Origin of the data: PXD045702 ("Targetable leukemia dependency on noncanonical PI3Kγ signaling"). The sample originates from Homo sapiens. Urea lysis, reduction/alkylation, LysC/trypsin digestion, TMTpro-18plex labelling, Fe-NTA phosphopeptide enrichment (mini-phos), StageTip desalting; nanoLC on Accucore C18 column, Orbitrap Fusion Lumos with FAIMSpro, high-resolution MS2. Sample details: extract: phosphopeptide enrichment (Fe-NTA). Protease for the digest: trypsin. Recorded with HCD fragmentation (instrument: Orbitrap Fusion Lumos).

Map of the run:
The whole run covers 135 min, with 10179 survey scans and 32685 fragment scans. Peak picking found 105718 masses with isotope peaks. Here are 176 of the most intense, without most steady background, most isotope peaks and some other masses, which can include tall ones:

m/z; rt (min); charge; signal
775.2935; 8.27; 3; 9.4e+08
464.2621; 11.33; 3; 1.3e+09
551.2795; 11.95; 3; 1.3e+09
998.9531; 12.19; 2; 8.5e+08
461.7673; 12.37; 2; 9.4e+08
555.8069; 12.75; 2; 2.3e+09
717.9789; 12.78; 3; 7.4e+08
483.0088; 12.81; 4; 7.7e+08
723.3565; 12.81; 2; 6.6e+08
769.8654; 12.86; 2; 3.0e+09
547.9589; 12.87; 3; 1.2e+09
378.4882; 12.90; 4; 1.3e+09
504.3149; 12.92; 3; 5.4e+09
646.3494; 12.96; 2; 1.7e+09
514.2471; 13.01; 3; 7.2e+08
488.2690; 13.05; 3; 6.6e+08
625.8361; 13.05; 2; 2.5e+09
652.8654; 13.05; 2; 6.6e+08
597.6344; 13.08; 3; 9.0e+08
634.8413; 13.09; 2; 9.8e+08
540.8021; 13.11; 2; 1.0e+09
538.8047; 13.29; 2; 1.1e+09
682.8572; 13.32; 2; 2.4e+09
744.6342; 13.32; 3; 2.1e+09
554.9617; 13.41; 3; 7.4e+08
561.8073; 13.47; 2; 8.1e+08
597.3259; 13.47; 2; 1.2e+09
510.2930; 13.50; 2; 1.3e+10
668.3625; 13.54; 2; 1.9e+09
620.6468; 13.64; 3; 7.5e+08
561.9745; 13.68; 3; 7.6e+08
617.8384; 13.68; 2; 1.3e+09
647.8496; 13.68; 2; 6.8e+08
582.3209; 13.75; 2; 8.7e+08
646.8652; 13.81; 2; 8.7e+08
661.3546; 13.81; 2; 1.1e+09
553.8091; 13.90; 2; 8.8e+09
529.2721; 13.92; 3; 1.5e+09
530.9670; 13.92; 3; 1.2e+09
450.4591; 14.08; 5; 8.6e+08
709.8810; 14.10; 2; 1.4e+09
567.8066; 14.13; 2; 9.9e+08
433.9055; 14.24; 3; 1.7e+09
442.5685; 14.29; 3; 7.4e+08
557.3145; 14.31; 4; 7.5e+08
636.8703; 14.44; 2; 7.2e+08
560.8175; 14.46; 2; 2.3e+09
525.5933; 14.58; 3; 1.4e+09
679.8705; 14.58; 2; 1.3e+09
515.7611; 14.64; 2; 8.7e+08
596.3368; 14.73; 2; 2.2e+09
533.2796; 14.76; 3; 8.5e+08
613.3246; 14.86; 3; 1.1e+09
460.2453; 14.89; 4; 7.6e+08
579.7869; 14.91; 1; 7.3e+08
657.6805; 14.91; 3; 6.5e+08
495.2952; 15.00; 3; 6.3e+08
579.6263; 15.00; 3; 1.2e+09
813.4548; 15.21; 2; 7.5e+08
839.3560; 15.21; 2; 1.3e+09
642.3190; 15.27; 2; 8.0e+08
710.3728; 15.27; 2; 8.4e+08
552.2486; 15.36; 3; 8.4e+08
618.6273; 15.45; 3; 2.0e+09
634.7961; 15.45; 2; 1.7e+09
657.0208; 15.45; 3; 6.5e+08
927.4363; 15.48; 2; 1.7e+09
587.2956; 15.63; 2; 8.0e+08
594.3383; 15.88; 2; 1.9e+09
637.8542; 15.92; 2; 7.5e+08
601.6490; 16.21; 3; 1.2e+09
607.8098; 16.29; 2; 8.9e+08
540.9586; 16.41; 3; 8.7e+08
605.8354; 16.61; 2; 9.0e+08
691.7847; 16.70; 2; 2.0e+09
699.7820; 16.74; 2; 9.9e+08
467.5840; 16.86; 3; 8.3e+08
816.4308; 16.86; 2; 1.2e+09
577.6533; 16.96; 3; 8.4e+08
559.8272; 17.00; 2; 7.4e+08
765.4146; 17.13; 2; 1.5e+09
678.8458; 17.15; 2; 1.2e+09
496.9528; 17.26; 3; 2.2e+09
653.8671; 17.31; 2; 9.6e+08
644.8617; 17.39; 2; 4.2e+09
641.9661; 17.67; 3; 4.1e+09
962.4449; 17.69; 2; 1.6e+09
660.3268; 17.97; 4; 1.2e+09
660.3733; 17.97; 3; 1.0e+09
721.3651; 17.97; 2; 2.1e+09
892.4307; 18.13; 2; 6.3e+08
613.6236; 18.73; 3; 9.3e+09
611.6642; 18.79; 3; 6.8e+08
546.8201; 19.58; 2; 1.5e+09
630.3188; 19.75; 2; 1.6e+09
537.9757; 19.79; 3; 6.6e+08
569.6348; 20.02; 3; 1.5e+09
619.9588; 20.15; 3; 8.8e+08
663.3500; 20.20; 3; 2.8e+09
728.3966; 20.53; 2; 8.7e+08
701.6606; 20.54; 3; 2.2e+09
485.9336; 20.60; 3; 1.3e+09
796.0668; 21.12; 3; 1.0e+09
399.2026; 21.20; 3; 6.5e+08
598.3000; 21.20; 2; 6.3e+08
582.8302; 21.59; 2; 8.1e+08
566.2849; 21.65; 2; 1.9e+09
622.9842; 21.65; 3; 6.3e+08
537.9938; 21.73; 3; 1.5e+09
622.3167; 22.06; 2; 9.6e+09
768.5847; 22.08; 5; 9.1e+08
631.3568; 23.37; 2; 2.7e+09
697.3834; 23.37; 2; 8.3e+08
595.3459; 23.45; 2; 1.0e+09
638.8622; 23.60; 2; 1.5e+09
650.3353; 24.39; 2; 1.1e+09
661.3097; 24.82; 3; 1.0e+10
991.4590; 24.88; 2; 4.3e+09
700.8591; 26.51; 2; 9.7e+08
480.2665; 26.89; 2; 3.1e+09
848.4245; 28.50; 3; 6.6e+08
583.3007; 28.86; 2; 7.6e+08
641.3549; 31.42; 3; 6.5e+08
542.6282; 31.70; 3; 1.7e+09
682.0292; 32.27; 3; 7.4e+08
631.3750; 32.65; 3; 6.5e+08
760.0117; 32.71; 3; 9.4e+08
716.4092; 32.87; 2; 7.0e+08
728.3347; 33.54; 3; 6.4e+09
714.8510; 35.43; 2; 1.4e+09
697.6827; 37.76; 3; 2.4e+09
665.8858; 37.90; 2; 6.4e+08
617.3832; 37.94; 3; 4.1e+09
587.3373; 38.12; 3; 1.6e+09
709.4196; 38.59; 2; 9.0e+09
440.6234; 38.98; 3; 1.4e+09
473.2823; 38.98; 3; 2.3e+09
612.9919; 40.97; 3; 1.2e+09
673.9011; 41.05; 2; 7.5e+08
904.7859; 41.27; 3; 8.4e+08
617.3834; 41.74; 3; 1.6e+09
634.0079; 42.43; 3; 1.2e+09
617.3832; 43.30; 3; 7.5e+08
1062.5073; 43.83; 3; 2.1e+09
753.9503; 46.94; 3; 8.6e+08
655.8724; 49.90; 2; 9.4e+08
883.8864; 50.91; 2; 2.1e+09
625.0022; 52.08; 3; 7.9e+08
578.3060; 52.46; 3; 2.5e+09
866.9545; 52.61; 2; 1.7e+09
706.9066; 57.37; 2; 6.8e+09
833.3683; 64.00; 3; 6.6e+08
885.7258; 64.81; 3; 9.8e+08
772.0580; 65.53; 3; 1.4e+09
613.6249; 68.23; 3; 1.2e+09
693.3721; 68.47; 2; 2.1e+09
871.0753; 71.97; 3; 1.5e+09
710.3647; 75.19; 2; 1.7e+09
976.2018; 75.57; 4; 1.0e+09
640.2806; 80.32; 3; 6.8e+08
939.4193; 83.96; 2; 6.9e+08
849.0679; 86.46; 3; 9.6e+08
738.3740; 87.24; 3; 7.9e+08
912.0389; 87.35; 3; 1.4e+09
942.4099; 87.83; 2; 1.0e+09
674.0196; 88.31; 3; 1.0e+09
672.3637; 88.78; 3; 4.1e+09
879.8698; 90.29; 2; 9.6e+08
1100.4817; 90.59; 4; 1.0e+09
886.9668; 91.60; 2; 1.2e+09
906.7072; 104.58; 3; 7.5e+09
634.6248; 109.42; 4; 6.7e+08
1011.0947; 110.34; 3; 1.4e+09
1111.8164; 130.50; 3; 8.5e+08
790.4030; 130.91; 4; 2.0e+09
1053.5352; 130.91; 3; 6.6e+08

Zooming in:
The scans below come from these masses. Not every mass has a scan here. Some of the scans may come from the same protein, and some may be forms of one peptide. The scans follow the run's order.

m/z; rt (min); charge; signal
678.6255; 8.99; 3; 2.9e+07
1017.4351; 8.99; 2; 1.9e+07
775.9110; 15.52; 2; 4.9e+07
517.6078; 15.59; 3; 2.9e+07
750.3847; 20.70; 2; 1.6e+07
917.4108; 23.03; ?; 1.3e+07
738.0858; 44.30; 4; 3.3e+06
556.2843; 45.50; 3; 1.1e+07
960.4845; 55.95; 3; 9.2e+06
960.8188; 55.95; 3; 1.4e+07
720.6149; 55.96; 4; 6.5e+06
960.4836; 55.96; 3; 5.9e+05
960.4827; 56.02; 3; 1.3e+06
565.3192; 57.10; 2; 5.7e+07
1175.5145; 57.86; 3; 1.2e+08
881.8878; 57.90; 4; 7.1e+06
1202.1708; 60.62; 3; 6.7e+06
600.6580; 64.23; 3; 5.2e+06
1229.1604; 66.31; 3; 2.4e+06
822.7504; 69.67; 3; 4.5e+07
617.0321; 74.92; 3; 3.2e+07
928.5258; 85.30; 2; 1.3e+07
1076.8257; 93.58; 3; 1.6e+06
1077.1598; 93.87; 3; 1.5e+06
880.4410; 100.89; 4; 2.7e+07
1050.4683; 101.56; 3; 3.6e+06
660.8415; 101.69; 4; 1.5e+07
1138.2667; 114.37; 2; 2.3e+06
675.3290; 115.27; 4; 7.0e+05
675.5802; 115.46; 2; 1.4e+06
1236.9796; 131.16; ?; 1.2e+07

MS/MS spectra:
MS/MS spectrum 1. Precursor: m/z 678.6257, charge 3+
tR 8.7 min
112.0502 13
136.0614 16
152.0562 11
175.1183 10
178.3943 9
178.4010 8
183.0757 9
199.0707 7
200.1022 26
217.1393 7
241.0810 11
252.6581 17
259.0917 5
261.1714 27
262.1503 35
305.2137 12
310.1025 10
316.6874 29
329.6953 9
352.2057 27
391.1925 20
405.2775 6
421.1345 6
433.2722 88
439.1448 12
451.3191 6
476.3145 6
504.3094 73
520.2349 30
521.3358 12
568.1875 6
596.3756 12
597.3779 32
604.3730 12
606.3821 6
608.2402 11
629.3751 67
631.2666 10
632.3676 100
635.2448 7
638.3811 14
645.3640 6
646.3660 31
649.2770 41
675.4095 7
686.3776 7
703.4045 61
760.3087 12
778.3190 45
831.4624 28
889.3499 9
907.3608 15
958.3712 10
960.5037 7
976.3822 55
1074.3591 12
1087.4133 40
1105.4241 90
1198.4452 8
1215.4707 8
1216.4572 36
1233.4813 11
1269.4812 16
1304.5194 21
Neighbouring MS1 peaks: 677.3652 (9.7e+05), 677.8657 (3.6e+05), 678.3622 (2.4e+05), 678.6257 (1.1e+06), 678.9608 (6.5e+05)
Likeliest peptide: [+304.2071]-QAQAQES[+79.9663]EEEEESR
Probability: 99%
Source protein: DnaJ homolog subfamily C member 17 (DNAJC17, Q9NVM6)
Assignments: y1 175.1183, y2 262.1503, y3 391.1925, y4 520.2349, y5 649.2770, y6 778.3190, y7 907.3608, y8 1074.3591, b1 433.2722, b2 504.3094, b3 632.3676, b4 703.4045, b5 831.4624, b6 960.5037, y5-H2O 631.2666, y6-H2O 760.3087, y7-H2O 889.3499, y8-H3PO4 976.3822, y9-H3PO4 1105.4241, y10-H3PO4 1233.4813, y11-H3PO4 1304.5194, b4-NH3 686.3776, a1 405.2775, a2 476.3145, a3 604.3730, a4 675.4095, int(AQ) 200.1022, int(EE-H2O) 241.0810, int(EE) 259.0917, whole tag 305.2137

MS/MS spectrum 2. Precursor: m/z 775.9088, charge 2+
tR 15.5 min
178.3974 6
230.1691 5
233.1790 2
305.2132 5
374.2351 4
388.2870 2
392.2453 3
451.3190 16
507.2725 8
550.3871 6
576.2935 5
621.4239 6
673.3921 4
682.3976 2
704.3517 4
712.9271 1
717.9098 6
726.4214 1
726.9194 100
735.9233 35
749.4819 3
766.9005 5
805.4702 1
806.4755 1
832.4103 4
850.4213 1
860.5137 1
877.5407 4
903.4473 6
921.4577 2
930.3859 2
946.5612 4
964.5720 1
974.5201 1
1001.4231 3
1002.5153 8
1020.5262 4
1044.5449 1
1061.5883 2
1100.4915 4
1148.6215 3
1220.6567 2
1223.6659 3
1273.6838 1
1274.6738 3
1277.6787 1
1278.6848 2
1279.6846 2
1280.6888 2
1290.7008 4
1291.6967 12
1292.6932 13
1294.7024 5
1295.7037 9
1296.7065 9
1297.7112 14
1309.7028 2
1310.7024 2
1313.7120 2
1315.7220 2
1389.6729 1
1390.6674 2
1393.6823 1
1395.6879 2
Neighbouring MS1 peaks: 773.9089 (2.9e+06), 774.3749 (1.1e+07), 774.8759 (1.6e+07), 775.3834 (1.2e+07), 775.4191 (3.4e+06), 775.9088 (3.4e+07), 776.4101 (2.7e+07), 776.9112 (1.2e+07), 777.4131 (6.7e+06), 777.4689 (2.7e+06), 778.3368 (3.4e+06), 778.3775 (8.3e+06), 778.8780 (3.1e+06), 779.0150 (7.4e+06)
Likeliest peptide: [+304.2071]-SDS[+79.9663]QQAVK[+304.2071]
Probability: 99%
Source protein: Sorting nexin-17 (SNX17, Q15036)
Assignments: y1 451.3190, y2 550.3871, y3 621.4239, y4 749.4819, y5 877.5407, y6 1044.5449, b1 392.2453, b2 507.2725, b5 930.3859, b6 1001.4231, b7 1100.4915, y5-NH3 860.5137, y6-H3PO4 946.5612, y7-H3PO4 1061.5883, b3-H3PO4 576.2935, b4-H3PO4 704.3517, b5-H3PO4 832.4103, b6-H3PO4 903.4473, b7-H3PO4 1002.5153, p-H3PO4^2 726.9194, p-H2O^2 766.9005, whole tag 305.2132

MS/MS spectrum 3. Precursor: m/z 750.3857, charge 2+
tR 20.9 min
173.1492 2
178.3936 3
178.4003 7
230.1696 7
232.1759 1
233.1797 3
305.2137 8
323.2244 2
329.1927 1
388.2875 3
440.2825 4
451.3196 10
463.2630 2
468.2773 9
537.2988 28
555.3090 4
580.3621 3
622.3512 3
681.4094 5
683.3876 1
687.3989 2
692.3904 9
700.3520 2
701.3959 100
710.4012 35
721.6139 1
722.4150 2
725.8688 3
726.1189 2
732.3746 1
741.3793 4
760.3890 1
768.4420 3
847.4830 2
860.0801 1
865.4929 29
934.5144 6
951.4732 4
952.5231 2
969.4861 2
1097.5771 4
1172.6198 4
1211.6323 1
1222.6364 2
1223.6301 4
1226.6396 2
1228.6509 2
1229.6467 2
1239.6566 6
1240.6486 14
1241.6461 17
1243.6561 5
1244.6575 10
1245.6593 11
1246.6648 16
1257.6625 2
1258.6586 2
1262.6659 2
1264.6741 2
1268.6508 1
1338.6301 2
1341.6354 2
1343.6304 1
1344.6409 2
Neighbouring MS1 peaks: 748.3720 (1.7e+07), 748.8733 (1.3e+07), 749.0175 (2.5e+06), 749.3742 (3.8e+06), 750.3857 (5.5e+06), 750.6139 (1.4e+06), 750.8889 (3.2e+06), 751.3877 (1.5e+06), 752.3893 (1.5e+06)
Likeliest peptide: [+304.2071]-YS[+79.9663]PSTEK[+304.2071]
Probability: 99%
Source protein: Nuclear receptor-binding factor 2 (NRBF2, Q96F24)
Assignments: y1 451.3196, y2 580.3621, y3 681.4094, y4 768.4420, y5 865.4929, b1 468.2773, y5-H2O 847.4830, y6-H3PO4 934.5144, b2-H3PO4 537.2988, b6-H3PO4 951.4732, a1 440.2825, p-H3PO4^2 701.3959, p-H2O^2 741.3793, whole tag 305.2137

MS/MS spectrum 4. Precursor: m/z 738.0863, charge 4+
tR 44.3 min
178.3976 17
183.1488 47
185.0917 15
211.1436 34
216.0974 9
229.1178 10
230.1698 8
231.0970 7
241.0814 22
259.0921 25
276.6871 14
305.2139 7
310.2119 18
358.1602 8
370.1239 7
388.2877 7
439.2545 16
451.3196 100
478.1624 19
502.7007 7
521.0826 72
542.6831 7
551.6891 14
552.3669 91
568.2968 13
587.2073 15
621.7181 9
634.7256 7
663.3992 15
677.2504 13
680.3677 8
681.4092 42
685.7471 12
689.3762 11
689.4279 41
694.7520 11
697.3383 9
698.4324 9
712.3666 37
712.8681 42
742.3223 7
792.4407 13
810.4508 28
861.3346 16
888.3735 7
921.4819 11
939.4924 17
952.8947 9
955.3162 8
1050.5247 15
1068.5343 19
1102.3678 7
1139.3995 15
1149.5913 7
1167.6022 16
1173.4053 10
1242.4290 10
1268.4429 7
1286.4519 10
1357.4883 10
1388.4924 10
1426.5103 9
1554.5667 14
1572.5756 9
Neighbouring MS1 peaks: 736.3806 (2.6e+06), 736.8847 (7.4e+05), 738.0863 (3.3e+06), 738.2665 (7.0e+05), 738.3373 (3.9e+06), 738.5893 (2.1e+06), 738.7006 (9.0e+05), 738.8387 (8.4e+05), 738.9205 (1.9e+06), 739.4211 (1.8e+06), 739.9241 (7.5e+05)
Likeliest peptide: [+42.0106]-AAPEEHDS[+79.9663]PTEASQPIVEEEETK[+304.2071]
Probability: 98%
Source protein: Probable ATP-dependent RNA helicase DDX47 (DDX47, Q9H0S4)
Assignments: y1 451.3196, y2 552.3669, y2^2 276.6871, y3 681.4092, y4 810.4508, y5 939.4924, y6 1068.5343, y7 1167.6022, y9^2 689.3762, b2 185.0917, b11 1286.4519, b12 1357.4883, b14 1572.5756, y3-H2O 663.3992, y4-H2O 792.4407, y5-H2O 921.4819, y6-H2O 1050.5247, y7-H2O 1149.5913, y9-H2O^2 680.3677, b8-H3PO4 861.3346, b10-H2O 1139.3995, b11-H2O 1268.4429, b11-H2O^2 634.7256, b13-H2O 1426.5103, b14-H2O 1554.5667, int(PI-CO) 183.1488, int(PI) 211.1436, int(SQ) 216.0974, int(VE) 229.1178, int(TE) 231.0970, int(EE-H2O) 241.0814, int(EE) 259.0921, int(PIV) 310.2119, int(VEE) 358.1602, int(PIVE) 439.2545, int(PIVEE) 568.2968, int(PIVEEE) 697.3383, whole tag 305.2139

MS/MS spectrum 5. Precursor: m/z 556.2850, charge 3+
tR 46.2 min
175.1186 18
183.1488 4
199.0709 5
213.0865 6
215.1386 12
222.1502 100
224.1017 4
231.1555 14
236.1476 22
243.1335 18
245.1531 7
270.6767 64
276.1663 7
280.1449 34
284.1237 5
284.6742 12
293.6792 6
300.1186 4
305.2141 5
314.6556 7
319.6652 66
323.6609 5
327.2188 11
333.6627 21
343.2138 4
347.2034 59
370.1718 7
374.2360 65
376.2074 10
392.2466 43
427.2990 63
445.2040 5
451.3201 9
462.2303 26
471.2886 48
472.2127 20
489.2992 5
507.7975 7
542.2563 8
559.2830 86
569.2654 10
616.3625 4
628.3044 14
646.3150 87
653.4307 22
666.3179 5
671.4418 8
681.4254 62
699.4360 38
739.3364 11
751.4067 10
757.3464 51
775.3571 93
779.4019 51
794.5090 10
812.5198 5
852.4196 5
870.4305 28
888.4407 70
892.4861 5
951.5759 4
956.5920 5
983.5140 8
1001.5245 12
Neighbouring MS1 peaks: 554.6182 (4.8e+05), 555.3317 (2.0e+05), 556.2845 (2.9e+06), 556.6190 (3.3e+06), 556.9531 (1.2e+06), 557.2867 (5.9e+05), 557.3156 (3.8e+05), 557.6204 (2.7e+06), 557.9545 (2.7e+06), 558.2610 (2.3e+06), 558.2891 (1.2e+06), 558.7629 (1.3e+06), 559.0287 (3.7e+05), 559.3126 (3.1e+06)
Likeliest peptide: [+304.2071]-S[+79.9663]PPLLESPDATR
Probability: 99%
Source protein: Sorting nexin-17 (SNX17, Q15036)
Assignments: y1 175.1186, y2 276.1663, y3 347.2034, y4 462.2303, y5 559.2830, y5^2 280.1449, y6 646.3150, y6^2 323.6609, y7 775.3571, y8 888.4407, y9 1001.5245, b1 472.2127, b2 569.2654, b3 666.3179, b4 779.4019, b5 892.4861, y4-NH3 445.2040, y5-NH3 542.2563, y6-H2O 628.3044, y6-H2O^2 314.6556, y7-H2O 757.3464, y8-H2O 870.4305, y9-H2O 983.5140, b2-H3PO4 471.2886, b4-H3PO4 681.4254, b5-H3PO4 794.5090, a4 751.4067, int(PD) 213.0865, int(LE-CO) 215.1386, int(LE) 243.1335, int(PDA) 284.1237, int(SPD) 300.1186, whole tag 305.2141

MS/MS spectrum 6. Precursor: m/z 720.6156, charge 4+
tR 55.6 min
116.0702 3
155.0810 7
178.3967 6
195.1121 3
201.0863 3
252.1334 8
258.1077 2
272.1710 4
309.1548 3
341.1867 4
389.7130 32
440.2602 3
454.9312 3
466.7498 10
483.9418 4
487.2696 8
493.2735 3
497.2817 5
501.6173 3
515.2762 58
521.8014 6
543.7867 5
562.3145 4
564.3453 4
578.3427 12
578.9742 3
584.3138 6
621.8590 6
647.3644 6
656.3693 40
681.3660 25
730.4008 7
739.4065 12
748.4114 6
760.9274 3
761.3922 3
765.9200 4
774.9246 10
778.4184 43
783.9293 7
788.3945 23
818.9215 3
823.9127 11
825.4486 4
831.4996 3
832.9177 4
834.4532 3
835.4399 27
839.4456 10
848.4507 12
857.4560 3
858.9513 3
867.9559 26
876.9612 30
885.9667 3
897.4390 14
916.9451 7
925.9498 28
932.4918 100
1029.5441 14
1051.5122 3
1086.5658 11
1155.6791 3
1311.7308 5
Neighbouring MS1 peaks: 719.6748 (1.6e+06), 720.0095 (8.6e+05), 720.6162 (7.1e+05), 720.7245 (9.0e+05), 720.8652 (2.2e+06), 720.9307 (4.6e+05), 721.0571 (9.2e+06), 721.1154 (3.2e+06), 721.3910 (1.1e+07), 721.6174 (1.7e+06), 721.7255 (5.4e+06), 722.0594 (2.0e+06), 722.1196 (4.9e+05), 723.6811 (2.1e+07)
Likeliest peptide: [+304.2071]-AADRLPNLSS[+79.9663]PSAEGPPGPPSGPAPR
Probability: 95%
Source protein: Target of Myb1 membrane trafficking protein (TOM1, O60784)
Assignments: y2 272.1710, y4 440.2602, y5 497.2817, y6 584.3138, y7 681.3660, y7^2 341.1867, y8 778.4184, y8^2 389.7130, y9 835.4399, y10 932.4918, y10^2 466.7498, y11 1029.5441, y11^2 515.2762, y12 1086.5658, y12^2 543.7867, b3 562.3145, b5 831.4996, b7^2 521.8014, b8 1155.6791, b8^2 578.3427, b9^2 621.8590, b13^2 832.9177, b14^2 897.4390, b15^2 925.9498, b18^2 1051.5122, y8-NH3 761.3922, b10-H3PO4 1311.7308, b10-H3PO4^2 656.3693, b12-H3PO4^2 748.4114, b12-H2O^2 788.3945, b13-H3PO4^2 783.9293, b13-H2O^2 823.9127, b14-H3PO4^2 848.4507, b15-H3PO4^2 876.9612, b15-H2O^2 916.9451, int(GP) 155.0810, int(PP) 195.1121, int(AE) 201.0863, int(GPP) 252.1334, int(AEG) 258.1077, int(GPPG) 309.1548

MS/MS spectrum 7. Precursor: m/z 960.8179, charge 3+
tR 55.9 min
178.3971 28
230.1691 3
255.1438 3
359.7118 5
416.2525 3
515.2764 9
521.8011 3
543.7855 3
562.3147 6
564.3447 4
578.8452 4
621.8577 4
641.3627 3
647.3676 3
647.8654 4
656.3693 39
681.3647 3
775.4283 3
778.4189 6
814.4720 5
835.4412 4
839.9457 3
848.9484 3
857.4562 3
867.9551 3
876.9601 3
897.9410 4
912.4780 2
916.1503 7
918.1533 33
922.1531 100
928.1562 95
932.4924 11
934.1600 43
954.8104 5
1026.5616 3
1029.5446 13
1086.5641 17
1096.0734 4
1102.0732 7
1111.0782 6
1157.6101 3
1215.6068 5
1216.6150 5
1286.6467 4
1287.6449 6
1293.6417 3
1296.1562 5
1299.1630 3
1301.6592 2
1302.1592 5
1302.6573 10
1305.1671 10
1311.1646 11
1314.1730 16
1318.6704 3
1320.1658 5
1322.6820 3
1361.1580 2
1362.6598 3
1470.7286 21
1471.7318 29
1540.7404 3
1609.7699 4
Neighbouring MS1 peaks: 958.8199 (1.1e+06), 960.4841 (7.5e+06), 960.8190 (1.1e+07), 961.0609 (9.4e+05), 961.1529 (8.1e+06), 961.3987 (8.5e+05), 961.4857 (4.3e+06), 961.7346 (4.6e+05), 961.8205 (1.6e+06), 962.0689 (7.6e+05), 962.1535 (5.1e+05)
Likeliest peptide: [+304.2071]-AADRLPNLSS[+79.9663]PSAEGPPGPPSGPAPR via the M+1 peak
Probability: 95%
Source protein: Target of Myb1 membrane trafficking protein (TOM1, O60784)
Assignments: y7 681.3647, y8 778.4189, y9 835.4412, y10 932.4924, y11 1029.5446, y11^2 515.2764, y12 1086.5641, y12^2 543.7855, y13 1215.6068, y14 1286.6467, y16 1470.7286, b3 562.3147, b4^2 359.7118, b5^2 416.2525, b7^2 521.8011, b9^2 621.8577, y2-NH3 255.1438, b5-NH3 814.4720, b10-H3PO4^2 656.3693, b15-H3PO4^2 876.9601, p-NH3^3 954.8104, y13 M+1 1216.6150, y14 M+1 1287.6449, y16 M+1 1471.7318

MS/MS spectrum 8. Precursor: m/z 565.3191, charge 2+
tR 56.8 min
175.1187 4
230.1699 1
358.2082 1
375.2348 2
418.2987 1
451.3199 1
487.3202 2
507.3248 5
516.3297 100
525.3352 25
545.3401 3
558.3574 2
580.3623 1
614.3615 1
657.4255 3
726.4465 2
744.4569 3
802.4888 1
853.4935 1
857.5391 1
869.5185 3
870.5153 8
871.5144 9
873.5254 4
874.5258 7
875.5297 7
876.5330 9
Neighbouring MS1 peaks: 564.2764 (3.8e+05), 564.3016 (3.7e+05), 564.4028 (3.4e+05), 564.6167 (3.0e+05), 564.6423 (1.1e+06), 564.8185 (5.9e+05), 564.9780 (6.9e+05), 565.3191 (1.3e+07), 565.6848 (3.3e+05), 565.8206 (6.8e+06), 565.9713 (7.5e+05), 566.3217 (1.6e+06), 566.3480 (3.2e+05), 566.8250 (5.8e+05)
Likeliest peptide: [+304.2071]-LS[+79.9663]AVSLR
Probability: 99%
Source protein: Sorting nexin-17 (SNX17, Q15036)
Assignments: y1 175.1187, y3 375.2348, y5 545.3401, b1 418.2987, y3-NH3 358.2082, y6-H3PO4 614.3615, b2-H3PO4 487.3202, b3-H3PO4 558.3574, b4-H3PO4 657.4255, b5-H3PO4 744.4569, b6-H3PO4 857.5391, p-H3PO4^2 516.3297

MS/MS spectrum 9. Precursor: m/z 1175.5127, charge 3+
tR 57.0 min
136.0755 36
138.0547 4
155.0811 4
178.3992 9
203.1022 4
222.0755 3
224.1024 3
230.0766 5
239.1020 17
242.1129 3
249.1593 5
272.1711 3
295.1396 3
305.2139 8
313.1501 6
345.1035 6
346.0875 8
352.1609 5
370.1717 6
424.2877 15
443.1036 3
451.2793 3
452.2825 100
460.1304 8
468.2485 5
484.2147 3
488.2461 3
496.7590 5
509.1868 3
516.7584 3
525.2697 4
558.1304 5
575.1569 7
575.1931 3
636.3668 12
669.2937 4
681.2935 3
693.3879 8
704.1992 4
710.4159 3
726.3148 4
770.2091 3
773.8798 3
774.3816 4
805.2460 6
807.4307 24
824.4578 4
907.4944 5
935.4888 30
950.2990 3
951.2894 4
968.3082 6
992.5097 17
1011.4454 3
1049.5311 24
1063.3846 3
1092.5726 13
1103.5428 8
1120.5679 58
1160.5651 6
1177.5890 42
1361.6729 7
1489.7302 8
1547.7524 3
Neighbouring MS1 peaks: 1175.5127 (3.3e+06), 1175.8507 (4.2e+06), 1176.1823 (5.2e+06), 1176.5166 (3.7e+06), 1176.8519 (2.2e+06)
Likeliest peptide: [+304.2071]-FPSGNQGGAGPSQGSGGGTGGSVYTEDNDDDLYG
Probability: 90%
Source protein: Transitional endoplasmic reticulum ATPase (VCP, P55072)
Assignments: y2 239.1020, b1 452.2825, b3 636.3668, b4 693.3879, b5 807.4307, b6 935.4888, b7 992.5097, b8 1049.5311, b9 1120.5679, b10 1177.5890, b12 1361.6729, b13 1489.7302, b9-NH3 1103.5428, b10-NH3 1160.5651, a1 424.2877, a6 907.4944, a9 1092.5726, int(GP) 155.0811, int(PSG-H2O) 224.1024, int(DN) 230.0766, int(PSG) 242.1129, int(PSQ-H2O) 295.1396, int(PSQ) 313.1501, int(DND) 345.1035, int(DDD) 346.0875, int(GPSQ) 370.1717, int(DNDD) 460.1304, int(PSGNQ) 484.2147, int(YTED) 509.1868, immonium Y 136.0755, whole tag 305.2139

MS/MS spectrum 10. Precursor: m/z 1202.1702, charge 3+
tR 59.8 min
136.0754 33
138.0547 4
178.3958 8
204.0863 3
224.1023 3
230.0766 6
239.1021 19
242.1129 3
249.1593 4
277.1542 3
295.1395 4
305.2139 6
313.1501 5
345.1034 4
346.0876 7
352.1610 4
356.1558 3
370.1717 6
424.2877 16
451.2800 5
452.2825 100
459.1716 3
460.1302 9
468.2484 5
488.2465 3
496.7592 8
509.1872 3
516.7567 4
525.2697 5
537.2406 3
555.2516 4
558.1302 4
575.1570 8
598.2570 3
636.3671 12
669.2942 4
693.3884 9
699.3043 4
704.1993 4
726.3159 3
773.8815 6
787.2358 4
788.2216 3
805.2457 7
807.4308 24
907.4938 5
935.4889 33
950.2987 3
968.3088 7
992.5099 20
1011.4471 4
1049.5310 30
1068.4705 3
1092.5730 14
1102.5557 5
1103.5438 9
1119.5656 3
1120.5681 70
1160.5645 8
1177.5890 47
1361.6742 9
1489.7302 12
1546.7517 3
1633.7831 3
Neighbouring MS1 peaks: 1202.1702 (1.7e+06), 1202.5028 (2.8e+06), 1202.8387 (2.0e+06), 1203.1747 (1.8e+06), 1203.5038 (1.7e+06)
Likeliest peptide: [+304.2071]-FPSGNQGGAGPSQGSGGGTGGS[+79.9663]VYTEDNDDDLYG
Probability: 45%
Lower-ranked matches: [+304.2071]-FPSGNQGGAGPSQGSGGGT[+79.9663]GGSVYTEDNDDDLYG [20%]; [+304.2071]-FPSGNQGGAGPSQGSGGGTGGSVYT[+79.9663]EDNDDDLYG [20%]; something else [15%]
Same sequence; the site is what is uncertain.
Source protein: Transitional endoplasmic reticulum ATPase (VCP, P55072), if the peptide is right
Assignments (first sequence): y2 239.1021, b1 452.2825, b3 636.3671, b4 693.3884, b5 807.4308, b6 935.4889, b7 992.5099, b8 1049.5310, b9 1120.5681, b10 1177.5890, b12 1361.6742, b13 1489.7302, b14 1546.7517, b15 1633.7831, b9-H2O 1102.5557, b9-NH3 1103.5438, b10-NH3 1160.5645, a1 424.2877, a6 907.4938, a9 1092.5730, int(PSG-H2O) 224.1023, int(DN) 230.0766, int(PSG) 242.1129, int(LY-CO) 249.1593, int(LY) 277.1542, int(PSQ-H2O) 295.1395, int(PSQ) 313.1501, int(DND) 345.1034, int(DDD) 346.0876, int(PSGN) 356.1558, int(GPSQ) 370.1717, int(DDDL) 459.1716, int(DNDD) 460.1302, int(YTED) 509.1872, immonium Y 136.0754, whole tag 305.2139

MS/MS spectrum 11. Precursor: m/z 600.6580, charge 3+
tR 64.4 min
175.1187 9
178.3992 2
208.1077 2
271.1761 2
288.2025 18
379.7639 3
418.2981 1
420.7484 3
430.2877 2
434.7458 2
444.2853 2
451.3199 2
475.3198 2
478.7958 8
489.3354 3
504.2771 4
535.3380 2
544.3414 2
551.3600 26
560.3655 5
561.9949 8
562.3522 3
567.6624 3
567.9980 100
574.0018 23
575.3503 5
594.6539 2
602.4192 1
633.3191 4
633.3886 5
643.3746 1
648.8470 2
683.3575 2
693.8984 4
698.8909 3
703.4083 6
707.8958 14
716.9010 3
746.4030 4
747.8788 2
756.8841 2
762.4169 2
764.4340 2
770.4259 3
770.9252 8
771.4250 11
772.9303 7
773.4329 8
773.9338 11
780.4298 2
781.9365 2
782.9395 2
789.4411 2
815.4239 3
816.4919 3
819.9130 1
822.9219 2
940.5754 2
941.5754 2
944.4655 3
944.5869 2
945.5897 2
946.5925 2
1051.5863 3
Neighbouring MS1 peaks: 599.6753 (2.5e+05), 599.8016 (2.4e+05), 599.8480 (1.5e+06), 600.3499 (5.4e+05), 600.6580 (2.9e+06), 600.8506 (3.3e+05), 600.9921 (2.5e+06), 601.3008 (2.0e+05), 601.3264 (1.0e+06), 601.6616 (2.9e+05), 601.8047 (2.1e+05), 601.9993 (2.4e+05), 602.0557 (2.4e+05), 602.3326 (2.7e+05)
Likeliest peptide: [+304.2071]-LAIRES[+79.9663]IESEIR
Probability: 99%
Source protein: Transitional endoplasmic reticulum ATPase (VCP, P55072)
Assignments: y1 175.1187, y2 288.2025, y4 504.2771, y5 633.3191, y6 746.4030, b1 418.2981, b2 489.3354, b3 602.4192, b4^2 379.7639, b5^2 444.2853, b8^2 648.8470, b10^2 756.8841, y2-NH3 271.1761, y7-H3PO4 815.4239, y8-H3PO4 944.4655, b6-H3PO4^2 478.7958, b7-H3PO4^2 535.3380, b9-H3PO4^2 643.3746, b9-H2O^2 683.3575, b10-H3PO4^2 707.8958, b10-H2O^2 747.8788, b11-H3PO4^2 764.4340, p-H3PO4^3 567.9980, p-H2O^3 594.6539

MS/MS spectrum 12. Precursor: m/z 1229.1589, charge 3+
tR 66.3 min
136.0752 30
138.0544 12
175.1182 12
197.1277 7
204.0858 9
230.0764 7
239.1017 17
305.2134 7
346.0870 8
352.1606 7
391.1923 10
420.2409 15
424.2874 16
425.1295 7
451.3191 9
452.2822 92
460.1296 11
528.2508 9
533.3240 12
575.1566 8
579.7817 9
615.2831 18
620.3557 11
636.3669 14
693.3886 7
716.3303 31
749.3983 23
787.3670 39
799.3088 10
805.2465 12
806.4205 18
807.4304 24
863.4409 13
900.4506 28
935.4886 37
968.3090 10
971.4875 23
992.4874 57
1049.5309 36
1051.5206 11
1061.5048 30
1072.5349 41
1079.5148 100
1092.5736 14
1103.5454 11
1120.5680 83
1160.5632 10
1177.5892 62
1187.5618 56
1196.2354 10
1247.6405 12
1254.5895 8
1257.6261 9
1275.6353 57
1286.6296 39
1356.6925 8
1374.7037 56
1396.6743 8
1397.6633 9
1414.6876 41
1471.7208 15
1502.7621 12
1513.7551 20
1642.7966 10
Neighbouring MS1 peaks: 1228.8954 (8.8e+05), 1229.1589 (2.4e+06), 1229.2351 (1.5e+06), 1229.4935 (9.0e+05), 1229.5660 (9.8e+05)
Likeliest peptide: [+304.2071]-FPSGNQGGAGPS[+79.9663]QGSGGGTGGS[+79.9663]VYTEDNDDDLYG via the M+1 peak
Probability: 20%
Lower-ranked matches: [+304.2071]-FPSGNQGGAGPS[+79.9663]QGS[+79.9663]GGGTGGSVYTEDNDDDLYG via the M+1 peak [15%]; [+304.2071]-FPSGNQGGAGPSQGS[+79.9663]GGGTGGS[+79.9663]VYTEDNDDDLYG via the M+1 peak [10%]; [+304.2071]-FPSGNQGGAGPS[+79.9663]QGSGGGT[+79.9663]GGSVYTEDNDDDLYG via the M+1 peak [10%]; something else [45%]
Same sequence; the site is what is uncertain.
Source protein: Transitional endoplasmic reticulum ATPase (VCP, P55072), if the peptide is right
Assignments (first sequence): y2 239.1017, b1 452.2822, b3 636.3669, b4 693.3886, b5 807.4304, b6 935.4886, b8 1049.5309, b9 1120.5680, b10 1177.5892, b9-NH3 1103.5454, b10-NH3 1160.5632, b11-NH3 1257.6261, b13-H3PO4 1471.7208, a1 424.2874, a9 1092.5736, int(DDD) 346.0870, int(DNDD) 460.1296, immonium Y 136.0752, whole tag 305.2134

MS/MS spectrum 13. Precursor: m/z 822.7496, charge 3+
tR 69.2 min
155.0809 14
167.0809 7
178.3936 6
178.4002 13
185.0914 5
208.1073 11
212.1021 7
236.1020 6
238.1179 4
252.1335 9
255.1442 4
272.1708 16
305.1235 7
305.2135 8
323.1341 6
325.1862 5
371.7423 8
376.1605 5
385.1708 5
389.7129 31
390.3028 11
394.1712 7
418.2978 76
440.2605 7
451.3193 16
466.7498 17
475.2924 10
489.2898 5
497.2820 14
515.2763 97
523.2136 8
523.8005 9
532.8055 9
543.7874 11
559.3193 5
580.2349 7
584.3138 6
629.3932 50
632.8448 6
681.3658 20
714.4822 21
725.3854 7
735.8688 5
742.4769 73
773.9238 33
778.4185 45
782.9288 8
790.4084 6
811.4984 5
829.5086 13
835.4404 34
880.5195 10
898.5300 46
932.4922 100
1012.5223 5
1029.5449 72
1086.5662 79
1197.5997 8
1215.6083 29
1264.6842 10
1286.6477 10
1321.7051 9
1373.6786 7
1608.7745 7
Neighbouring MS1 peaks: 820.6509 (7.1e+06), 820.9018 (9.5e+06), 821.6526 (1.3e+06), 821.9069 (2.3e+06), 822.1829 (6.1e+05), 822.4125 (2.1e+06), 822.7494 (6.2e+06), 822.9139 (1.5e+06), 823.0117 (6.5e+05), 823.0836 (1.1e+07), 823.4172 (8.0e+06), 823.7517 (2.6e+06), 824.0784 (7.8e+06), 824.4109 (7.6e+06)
Against scan 6, this peptide measures about 413.21 Da lighter. Shared peaks include scan 6's y8^2, y9, y10, y10^2, y11, y11^2, y12 and y12^2. Shifted by that mass: scan 6's b5 to 418.2978 (b1 here), b8 to 742.4769 (b4 here).
Likeliest peptide: [+304.2071]-LPNLSS[+79.9663]PSAEGPPGPPSGPAPR
Probability: 98%
Source protein: Target of Myb1 membrane trafficking protein (TOM1, O60784)
Assignments: y2 272.1708, y4 440.2605, y5 497.2820, y6 584.3138, y7 681.3658, y8 778.4185, y8^2 389.7129, y9 835.4404, y10 932.4922, y10^2 466.7498, y11 1029.5449, y11^2 515.2763, y12 1086.5662, y12^2 543.7874, y13 1215.6083, y14 1286.6477, y15 1373.6786, y16^2 735.8688, b1 418.2978, b3 629.3932, b4 742.4769, b5 829.5086, y2-NH3 255.1442, y11-NH3 1012.5223, y13-H2O 1197.5997, b5-H2O 811.4984, b6-H3PO4 898.5300, a1 390.3028, a4 714.4822, int(GP) 155.0809, int(PS-H2O) 167.0809, int(PS) 185.0914, int(PN) 212.1021, int(GPP) 252.1335, int(PNL) 325.1862, int(PSAE) 385.1708, whole tag 305.2135

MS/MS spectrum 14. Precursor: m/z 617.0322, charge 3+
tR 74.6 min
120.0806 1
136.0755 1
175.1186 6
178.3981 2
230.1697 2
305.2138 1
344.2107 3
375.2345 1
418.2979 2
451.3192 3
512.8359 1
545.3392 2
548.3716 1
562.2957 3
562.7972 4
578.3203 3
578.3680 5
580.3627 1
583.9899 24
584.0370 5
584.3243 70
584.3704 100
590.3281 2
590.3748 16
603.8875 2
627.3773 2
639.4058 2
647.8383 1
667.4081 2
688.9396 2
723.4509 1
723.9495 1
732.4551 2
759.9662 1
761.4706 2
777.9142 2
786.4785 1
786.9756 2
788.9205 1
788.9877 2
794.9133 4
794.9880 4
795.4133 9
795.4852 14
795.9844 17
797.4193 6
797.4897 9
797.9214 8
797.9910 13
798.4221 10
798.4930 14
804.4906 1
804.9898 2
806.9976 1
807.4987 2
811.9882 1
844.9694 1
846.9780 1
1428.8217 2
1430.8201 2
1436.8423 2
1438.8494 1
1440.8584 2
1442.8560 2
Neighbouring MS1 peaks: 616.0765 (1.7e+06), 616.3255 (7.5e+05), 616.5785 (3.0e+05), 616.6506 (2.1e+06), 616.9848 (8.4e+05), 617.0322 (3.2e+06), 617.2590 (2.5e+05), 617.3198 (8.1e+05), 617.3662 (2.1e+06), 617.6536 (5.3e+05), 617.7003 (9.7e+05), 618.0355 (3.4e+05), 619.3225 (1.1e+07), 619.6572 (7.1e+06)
Compared with scan 8, this peptide measures about 719.45 Da heavier. Recurring here: that scan's b1, y1, y3 and y5.
Likeliest peptide: [+304.2071]-LSSK[+304.2071]LS[+79.9663]AVSLR
Probability: 95%
Source protein: Sorting nexin-17 (SNX17, Q15036)
Assignments: y1 175.1186, y3 375.2345, y5 545.3392, b1 418.2979, b4^2 512.8359, y10-H3PO4^2 667.4081, b6-H3PO4^2 603.8875, b7-H3PO4^2 639.4058, b8-H3PO4^2 688.9396, b9-H3PO4^2 732.4551, p-H3PO4^3 584.3704, whole tag 305.2138

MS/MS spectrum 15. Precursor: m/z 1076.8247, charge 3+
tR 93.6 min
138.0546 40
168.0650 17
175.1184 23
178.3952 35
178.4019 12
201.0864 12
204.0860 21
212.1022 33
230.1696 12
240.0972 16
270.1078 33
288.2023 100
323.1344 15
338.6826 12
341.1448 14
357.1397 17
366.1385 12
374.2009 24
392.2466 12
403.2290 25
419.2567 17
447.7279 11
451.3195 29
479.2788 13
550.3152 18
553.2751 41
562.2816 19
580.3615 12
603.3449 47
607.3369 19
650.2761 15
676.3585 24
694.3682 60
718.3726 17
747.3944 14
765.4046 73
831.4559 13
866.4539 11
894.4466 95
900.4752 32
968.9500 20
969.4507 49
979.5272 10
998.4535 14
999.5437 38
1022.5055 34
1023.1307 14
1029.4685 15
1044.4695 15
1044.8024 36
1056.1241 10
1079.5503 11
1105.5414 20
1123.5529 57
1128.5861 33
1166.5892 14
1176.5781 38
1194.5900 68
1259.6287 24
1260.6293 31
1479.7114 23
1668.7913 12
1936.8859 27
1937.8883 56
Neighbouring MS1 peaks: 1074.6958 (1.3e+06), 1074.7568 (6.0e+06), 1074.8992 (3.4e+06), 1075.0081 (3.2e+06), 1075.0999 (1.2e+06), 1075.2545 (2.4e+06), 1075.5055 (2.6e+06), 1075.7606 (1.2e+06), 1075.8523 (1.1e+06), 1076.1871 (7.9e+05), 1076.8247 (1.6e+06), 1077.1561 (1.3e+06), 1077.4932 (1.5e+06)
Likeliest peptide: [+304.2071]-SSAGSAEQTAPGDSTGYMEVS[+79.9663]LDSLDLR
Probability: 99%
Source protein: Histone-lysine N-methyltransferase EHMT1 (EHMT1, Q9H9B1)
Assignments: y1 175.1184, y2 288.2023, y3 403.2290, y5 603.3449, y6 718.3726, y7 831.4559, y8 998.4535, b1 392.2466, b2 479.2788, b3 550.3152, b4 607.3369, b5 694.3682, b6 765.4046, b7 894.4466, b8 1022.5055, b9 1123.5529, b10 1194.5900, y8-H3PO4 900.4752, y9-H3PO4 999.5437, y10-H3PO4 1128.5861, y11-H3PO4 1259.6287, y13-H3PO4 1479.7114, y18-H3PO4 1936.8859, y18-H3PO4^2 968.9500, b5-H2O 676.3585, b6-H2O 747.3944, b9-H2O 1105.5414, b10-H2O 1176.5781, a7 866.4539, a10 1166.5892, int(AE) 201.0864, int(PGD) 270.1078, int(APGD) 341.1448, int(PGDS) 357.1397, y11-H3PO4 M+1 1260.6293, y18-H3PO4 M+1 1937.8883

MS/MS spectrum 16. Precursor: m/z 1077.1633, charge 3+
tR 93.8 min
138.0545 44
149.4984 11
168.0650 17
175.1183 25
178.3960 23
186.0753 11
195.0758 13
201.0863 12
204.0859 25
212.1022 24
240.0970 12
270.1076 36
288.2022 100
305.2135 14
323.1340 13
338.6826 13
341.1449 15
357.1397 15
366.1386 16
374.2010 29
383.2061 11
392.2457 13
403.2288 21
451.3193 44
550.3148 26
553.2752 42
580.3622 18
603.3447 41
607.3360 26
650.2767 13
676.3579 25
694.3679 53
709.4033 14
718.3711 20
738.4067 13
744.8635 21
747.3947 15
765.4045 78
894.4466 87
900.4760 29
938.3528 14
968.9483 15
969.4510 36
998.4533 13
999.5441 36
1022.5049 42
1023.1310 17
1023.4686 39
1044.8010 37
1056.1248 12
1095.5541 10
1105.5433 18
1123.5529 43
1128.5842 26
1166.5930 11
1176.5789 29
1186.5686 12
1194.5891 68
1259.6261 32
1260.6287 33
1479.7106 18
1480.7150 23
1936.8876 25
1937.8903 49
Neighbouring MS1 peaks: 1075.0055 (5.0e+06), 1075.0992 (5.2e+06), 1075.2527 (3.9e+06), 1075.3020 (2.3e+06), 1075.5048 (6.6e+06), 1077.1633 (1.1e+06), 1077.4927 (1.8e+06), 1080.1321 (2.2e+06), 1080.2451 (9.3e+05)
Likeliest peptide: [+304.2071]-SSAGSAEQTAPGDSTGYMEVS[+79.9663]LDSLDLR via the M+1 peak
Probability: 99%
Source protein: Histone-lysine N-methyltransferase EHMT1 (EHMT1, Q9H9B1)
Assignments: y1 175.1183, y2 288.2022, y3 403.2288, y5 603.3447, y6 718.3711, y8 998.4533, b1 392.2457, b3 550.3148, b4 607.3360, b5 694.3679, b6 765.4045, b7 894.4466, b8 1022.5049, b9 1123.5529, b10 1194.5891, y8-H3PO4 900.4760, y9-H3PO4 999.5441, y10-H3PO4 1128.5842, y11-H3PO4 1259.6261, y13-H3PO4 1479.7106, y18-H3PO4 1936.8876, y18-H3PO4^2 968.9483, b5-H2O 676.3579, b6-H2O 747.3947, b9-H2O 1105.5433, b10-H2O 1176.5789, a9 1095.5541, a10 1166.5930, int(AE) 201.0863, int(PGD) 270.1076, int(APGD) 341.1449, int(PGDS) 357.1397, whole tag 305.2135, y18-H3PO4^2 M+1 969.4510, y11-H3PO4 M+1 1260.6287, y13-H3PO4 M+1 1480.7150, y18-H3PO4 M+1 1937.8903

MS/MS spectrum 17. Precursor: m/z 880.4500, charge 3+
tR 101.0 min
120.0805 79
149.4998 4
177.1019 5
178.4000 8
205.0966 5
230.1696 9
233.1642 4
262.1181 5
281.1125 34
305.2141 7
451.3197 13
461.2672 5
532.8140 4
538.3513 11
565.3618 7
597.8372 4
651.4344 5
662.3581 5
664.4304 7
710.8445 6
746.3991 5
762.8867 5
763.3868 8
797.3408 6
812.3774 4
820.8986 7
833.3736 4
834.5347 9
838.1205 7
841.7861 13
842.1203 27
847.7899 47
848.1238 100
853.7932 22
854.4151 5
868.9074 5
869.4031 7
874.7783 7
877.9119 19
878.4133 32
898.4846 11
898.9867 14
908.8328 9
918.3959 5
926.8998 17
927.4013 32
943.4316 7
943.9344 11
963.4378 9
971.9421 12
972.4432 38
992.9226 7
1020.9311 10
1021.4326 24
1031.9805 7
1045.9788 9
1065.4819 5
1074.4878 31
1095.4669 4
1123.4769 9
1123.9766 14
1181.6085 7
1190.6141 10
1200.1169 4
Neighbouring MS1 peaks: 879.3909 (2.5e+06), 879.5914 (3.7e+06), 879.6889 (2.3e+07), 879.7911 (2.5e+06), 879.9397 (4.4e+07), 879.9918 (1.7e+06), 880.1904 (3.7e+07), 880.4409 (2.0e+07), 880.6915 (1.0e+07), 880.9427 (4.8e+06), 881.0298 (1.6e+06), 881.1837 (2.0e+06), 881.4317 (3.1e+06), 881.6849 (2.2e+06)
Likeliest peptide: [+304.2071]-SS[+79.9663]LGDMFSPIRDDAVVNK[+304.2071]
Probability: 55%
Lower-ranked matches: [+304.2071]-S[+79.9663]SLGDMFSPIRDDAVVNK[+304.2071] [30%]; something else [15%]
Same sequence; the site is what is uncertain.
Source protein: Protein NEDD1 (NEDD1, Q8NHV4)
Assignments (first sequence): y1 451.3197, y2 565.3618, y3 664.4304, y5 834.5347, y13^2 898.4846, b2-H3PO4 461.2672, b5-H3PO4 746.3991, b13-H3PO4^2 854.4151, p-H3PO4^3 847.7899, p-NH3^3 874.7783, immonium F 120.0805, whole tag 305.2141, p-H3PO4^3 M+1 848.1238, y13^2 M+1 898.9867

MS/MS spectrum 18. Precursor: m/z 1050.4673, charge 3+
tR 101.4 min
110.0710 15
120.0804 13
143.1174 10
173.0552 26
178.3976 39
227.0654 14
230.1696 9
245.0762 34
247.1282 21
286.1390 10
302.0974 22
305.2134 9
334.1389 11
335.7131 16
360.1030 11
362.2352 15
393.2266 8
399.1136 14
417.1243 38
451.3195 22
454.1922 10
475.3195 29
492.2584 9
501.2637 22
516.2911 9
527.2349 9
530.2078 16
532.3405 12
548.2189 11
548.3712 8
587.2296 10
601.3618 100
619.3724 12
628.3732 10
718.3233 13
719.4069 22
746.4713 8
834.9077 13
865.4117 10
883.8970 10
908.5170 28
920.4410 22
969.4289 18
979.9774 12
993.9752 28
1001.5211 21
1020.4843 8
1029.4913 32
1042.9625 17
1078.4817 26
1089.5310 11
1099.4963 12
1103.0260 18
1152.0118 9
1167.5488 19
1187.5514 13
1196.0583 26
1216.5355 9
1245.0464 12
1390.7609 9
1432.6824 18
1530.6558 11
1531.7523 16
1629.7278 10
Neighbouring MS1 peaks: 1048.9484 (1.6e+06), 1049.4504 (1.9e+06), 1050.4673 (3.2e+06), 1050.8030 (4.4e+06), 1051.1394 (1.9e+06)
Likeliest peptide: [+304.2071]-GIGS[+79.9663]PSTDASASDVHGNFAFEGIGDEDL
Probability: 65%
Lower-ranked matches: [+304.2071]-GIGSPS[+79.9663]TDASASDVHGNFAFEGIGDEDL [30%]
Same sequence; the site is what is uncertain.
Source protein: Sorting nexin-17 (SNX17, Q15036)
Assignments (first sequence): y2 247.1282, y5 548.2189, y7 718.3233, b1 362.2352, b2 475.3195, b3 532.3405, b8 1099.4963, b13 1530.6558, b14 1629.7278, b15^2 883.8970, b17^2 969.4289, b18^2 1042.9625, b19^2 1078.4817, b20^2 1152.0118, b21^2 1216.5355, b22^2 1245.0464, y5-H2O 530.2078, b4-H3PO4 601.3618, b6-H2O 865.4117, b8-H3PO4 1001.5211, b13-H3PO4 1432.6824, b14-H3PO4 1531.7523, b15-H3PO4^2 834.9077, b17-H3PO4^2 920.4410, b18-H3PO4^2 993.9752, b19-H3PO4^2 1029.4913, b20-H3PO4^2 1103.0260, b21-H3PO4^2 1167.5488, b22-H3PO4^2 1196.0583, int(GD) 173.0552, int(DE-H2O) 227.0654, int(DE) 245.0762, int(PST) 286.1390, int(GDE) 302.0974, int(FEG) 334.1389, int(DED) 360.1030, int(GDED) 417.1243, immonium H 110.0710, immonium F 120.0804, whole tag 305.2134

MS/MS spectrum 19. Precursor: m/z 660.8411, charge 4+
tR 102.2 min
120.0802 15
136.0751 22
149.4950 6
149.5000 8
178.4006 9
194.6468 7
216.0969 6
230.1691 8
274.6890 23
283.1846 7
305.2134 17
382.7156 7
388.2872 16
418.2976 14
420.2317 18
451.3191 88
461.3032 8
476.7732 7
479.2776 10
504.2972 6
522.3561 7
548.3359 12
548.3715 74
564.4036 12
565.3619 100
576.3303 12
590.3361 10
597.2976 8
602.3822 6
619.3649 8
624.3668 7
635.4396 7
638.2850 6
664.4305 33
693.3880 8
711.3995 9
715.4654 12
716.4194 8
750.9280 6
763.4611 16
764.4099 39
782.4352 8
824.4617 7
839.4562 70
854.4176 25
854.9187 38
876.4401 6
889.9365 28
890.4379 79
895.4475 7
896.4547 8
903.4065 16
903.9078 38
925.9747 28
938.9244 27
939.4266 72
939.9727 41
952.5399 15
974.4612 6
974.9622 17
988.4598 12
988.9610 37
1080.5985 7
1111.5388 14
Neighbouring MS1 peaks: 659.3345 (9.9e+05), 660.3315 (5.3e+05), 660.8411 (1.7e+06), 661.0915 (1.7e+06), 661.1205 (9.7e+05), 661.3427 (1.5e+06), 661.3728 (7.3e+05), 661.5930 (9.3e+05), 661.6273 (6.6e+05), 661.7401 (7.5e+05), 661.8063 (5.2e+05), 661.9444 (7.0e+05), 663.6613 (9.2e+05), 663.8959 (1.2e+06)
Likeliest peptide: [+304.2071]-SSLGDMFS[+79.9663]PIRDDAVVNK[+304.2071] via the M+1 peak
Probability: 99%
Source protein: Protein NEDD1 (NEDD1, Q8NHV4)
Assignments: y1 451.3191, y2 565.3619, y2^2 283.1846, y3 664.4305, b2 479.2776, b5 764.4099, b6 895.4475, b13^2 903.4065, b14^2 938.9244, b15^2 988.4598, y2-NH3 548.3359, b8-H3PO4 1111.5388, b13-H3PO4^2 854.4176, b14-H3PO4^2 889.9365, int(PIRDD) 597.2976, immonium F 120.0802, whole tag 305.2134, b13-H3PO4^2 M+1 854.9187, b14-H3PO4^2 M+1 890.4379, b6 M+1 896.4547, b13^2 M+1 903.9078, b14^2 M+1 939.4266, b15^2 M+1 988.9610

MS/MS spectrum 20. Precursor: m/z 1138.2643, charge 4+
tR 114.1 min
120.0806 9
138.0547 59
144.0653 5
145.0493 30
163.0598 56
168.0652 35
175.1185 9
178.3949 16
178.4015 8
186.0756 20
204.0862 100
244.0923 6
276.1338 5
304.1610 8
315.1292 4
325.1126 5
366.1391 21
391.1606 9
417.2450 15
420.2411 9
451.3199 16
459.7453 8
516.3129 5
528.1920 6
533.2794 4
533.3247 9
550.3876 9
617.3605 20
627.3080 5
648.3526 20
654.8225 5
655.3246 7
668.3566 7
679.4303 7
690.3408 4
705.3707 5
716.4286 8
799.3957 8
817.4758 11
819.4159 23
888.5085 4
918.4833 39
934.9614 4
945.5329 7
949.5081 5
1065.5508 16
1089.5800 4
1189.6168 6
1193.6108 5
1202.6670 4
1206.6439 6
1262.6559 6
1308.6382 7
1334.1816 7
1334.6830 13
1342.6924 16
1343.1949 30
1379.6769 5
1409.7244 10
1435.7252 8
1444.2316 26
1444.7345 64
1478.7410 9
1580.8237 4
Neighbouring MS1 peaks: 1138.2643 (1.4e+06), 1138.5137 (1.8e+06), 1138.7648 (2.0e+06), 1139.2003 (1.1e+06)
Likeliest peptide: no reliable match

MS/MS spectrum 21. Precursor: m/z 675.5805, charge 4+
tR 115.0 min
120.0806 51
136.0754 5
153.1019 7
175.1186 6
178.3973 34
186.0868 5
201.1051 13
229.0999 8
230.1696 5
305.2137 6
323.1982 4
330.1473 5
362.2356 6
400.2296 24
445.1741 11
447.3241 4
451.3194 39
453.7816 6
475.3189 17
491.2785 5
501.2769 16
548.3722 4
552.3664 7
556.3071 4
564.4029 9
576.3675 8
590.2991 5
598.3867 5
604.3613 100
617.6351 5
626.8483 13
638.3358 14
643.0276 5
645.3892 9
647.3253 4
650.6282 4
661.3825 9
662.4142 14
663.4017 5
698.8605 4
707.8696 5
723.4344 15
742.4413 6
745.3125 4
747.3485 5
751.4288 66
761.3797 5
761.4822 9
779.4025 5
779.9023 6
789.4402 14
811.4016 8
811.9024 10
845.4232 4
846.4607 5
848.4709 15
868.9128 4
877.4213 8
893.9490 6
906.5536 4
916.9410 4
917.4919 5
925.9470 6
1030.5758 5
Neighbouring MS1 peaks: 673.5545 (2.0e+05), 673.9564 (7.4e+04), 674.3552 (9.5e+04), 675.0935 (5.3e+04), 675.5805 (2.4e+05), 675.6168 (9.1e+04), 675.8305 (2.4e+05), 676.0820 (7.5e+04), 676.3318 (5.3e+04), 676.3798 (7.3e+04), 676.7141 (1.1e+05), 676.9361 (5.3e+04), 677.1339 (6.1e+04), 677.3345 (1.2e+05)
Likeliest peptide: [+304.2071]-GLEFPMTDLDM[+15.9949]LS[+79.9663]PIHTPQR via the M+1 peak
Probability: 80%
Lower-ranked matches: [+304.2071]-GLEFPM[+15.9949]TDLDMLS[+79.9663]PIHTPQR via the M+1 peak [15%]
Same sequence; the site is what is uncertain.
Source protein: Target of Myb1 membrane trafficking protein (TOM1, O60784)
Assignments (first sequence): y1 175.1186, y3 400.2296, y4 501.2769, y5 638.3358, b1 362.2356, b2 475.3189, b3 604.3613, b4 751.4288, y8-H3PO4 917.4919, y9-H3PO4 1030.5758, y14-H3PO4^2 811.4016, a2 447.3241, a3 576.3675, a4 723.4344, int(PM-CO) 201.1051, int(PM) 229.0999, int(PMT) 330.1473, int(PMTD) 445.1741, immonium F 120.0806, whole tag 305.2137, y14-H3PO4^2 M+1 811.9024

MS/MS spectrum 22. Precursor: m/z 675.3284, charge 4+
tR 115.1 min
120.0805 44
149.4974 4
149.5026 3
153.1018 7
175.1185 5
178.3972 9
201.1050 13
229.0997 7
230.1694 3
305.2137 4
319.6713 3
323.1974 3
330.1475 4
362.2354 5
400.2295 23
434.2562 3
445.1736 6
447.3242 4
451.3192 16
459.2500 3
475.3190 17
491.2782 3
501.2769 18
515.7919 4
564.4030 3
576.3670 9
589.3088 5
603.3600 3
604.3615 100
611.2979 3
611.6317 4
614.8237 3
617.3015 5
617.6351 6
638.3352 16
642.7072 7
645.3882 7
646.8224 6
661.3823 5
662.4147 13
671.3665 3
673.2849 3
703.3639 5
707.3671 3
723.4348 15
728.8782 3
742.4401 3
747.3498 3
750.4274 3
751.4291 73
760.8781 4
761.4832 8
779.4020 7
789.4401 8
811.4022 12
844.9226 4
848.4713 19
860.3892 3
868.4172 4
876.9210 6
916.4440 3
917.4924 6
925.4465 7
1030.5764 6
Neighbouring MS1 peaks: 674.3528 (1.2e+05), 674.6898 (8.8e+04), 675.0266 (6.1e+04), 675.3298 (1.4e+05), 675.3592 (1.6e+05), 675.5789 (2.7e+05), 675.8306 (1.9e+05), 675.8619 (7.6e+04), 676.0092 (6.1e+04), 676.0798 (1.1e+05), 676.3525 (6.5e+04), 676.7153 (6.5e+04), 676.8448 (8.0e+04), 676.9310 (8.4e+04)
Likeliest peptide: [+304.2071]-GLEFPMTDLDM[+15.9949]LS[+79.9663]PIHTPQR
Probability: 98%
Source protein: Target of Myb1 membrane trafficking protein (TOM1, O60784)
Assignments: y1 175.1185, y3 400.2295, y4 501.2769, y5 638.3352, y5^2 319.6713, y14^2 860.3892, b1 362.2354, b2 475.3190, b3 604.3615, b4 751.4291, y8-H3PO4 917.4924, y8-H3PO4^2 459.2500, y9-H3PO4 1030.5764, y9-H3PO4^2 515.7919, y10-H3PO4^2 589.3088, y11-H3PO4^2 646.8224, y12-H3PO4^2 703.3639, y13-H3PO4^2 760.8781, y14-H3PO4^2 811.4022, y15-H3PO4^2 876.9210, y16-H3PO4^2 925.4465, a2 447.3242, a3 576.3670, a4 723.4348, int(PM-CO) 201.1050, int(PM) 229.0997, int(PMT) 330.1475, int(PMTD) 445.1736, int(PMTDLD) 673.2849, immonium F 120.0805, whole tag 305.2137

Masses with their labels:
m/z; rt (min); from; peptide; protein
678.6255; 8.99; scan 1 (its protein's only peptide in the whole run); [+304.2071]-QAQAQES[+79.9663]EEEEESR; DNAJC17 (rests on one peptide)
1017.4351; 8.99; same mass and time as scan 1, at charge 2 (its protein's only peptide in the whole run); [+304.2071]-QAQAQES[+79.9663]EEEEESR; DNAJC17 (rests on one peptide)
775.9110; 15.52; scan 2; [+304.2071]-SDS[+79.9663]QQAVK[+304.2071]; SNX17
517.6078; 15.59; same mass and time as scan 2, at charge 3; [+304.2071]-SDS[+79.9663]QQAVK[+304.2071]; SNX17
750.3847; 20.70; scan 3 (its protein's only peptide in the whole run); [+304.2071]-YS[+79.9663]PSTEK[+304.2071]; NRBF2 (rests on one peptide)
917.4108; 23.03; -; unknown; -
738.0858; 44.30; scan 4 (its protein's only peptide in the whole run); [+42.0106]-AAPEEHDS[+79.9663]PTEASQPIVEEEETK[+304.2071]; DDX47 (rests on one peptide)
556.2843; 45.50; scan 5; [+304.2071]-S[+79.9663]PPLLESPDATR; SNX17
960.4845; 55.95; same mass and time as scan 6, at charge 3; [+304.2071]-AADRLPNLSS[+79.9663]PSAEGPPGPPSGPAPR; TOM1
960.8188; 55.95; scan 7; [+304.2071]-AADRLPNLSS[+79.9663]PSAEGPPGPPSGPAPR via the M+1 peak; TOM1
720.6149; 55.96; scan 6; [+304.2071]-AADRLPNLSS[+79.9663]PSAEGPPGPPSGPAPR; TOM1
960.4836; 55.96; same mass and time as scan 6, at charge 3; [+304.2071]-AADRLPNLSS[+79.9663]PSAEGPPGPPSGPAPR; TOM1
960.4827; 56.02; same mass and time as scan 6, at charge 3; [+304.2071]-AADRLPNLSS[+79.9663]PSAEGPPGPPSGPAPR; TOM1
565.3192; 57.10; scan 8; [+304.2071]-LS[+79.9663]AVSLR; SNX17
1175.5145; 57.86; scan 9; [+304.2071]-FPSGNQGGAGPSQGSGGGTGGSVYTEDNDDDLYG; VCP
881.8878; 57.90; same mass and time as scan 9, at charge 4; [+304.2071]-FPSGNQGGAGPSQGSGGGTGGSVYTEDNDDDLYG; VCP
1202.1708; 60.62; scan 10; [+304.2071]-FPSGNQGGAGPSQGSGGGTGGS[+79.9663]VYTEDNDDDLYG (only a guess); VCP, if the peptide is right
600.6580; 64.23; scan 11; [+304.2071]-LAIRES[+79.9663]IESEIR; VCP
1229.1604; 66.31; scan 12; [+304.2071]-FPSGNQGGAGPS[+79.9663]QGSGGGTGGS[+79.9663]VYTEDNDDDLYG via the M+1 peak (only a guess); VCP, if the peptide is right
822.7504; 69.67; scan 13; [+304.2071]-LPNLSS[+79.9663]PSAEGPPGPPSGPAPR; TOM1
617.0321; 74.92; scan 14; [+304.2071]-LSSK[+304.2071]LS[+79.9663]AVSLR; SNX17
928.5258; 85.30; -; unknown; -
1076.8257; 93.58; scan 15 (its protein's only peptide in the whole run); [+304.2071]-SSAGSAEQTAPGDSTGYMEVS[+79.9663]LDSLDLR; EHMT1 (rests on one peptide)
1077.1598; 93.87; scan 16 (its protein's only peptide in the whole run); [+304.2071]-SSAGSAEQTAPGDSTGYMEVS[+79.9663]LDSLDLR via the M+1 peak; EHMT1 (rests on one peptide)
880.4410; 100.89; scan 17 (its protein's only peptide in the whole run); [+304.2071]-SS[+79.9663]LGDMFSPIRDDAVVNK[+304.2071] (site uncertain); NEDD1 (rests on one peptide)
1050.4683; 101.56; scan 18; [+304.2071]-GIGS[+79.9663]PSTDASASDVHGNFAFEGIGDEDL (site uncertain); SNX17
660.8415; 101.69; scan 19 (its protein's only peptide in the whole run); [+304.2071]-SSLGDMFS[+79.9663]PIRDDAVVNK[+304.2071] via the M+1 peak; NEDD1 (rests on one peptide)
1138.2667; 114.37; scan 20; unknown; -
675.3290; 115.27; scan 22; [+304.2071]-GLEFPMTDLDM[+15.9949]LS[+79.9663]PIHTPQR; TOM1
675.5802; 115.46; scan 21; [+304.2071]-GLEFPMTDLDM[+15.9949]LS[+79.9663]PIHTPQR via the M+1 peak (site uncertain); TOM1
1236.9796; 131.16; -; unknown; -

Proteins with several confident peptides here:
- Scans 2, 5, 8, 14 and 18: 5 peptides of Sorting nexin-17 (SNX17, Q15036). These scans cover residues 407-426 and 432-470 of its 470 residues.
- Scans 6, 7, 13, 21 and 22: 3 peptides of Target of Myb1 membrane trafficking protein (TOM1, O60784). These scans cover residues 148-167 and 453-478 of its 492 residues.
- Scans 9 and 11: 2 peptides of Transitional endoplasmic reticulum ATPase (VCP, P55072). These scans cover residues 697-708 and 773-806 of its 806 residues. Scans 10 and 12 may belong here too.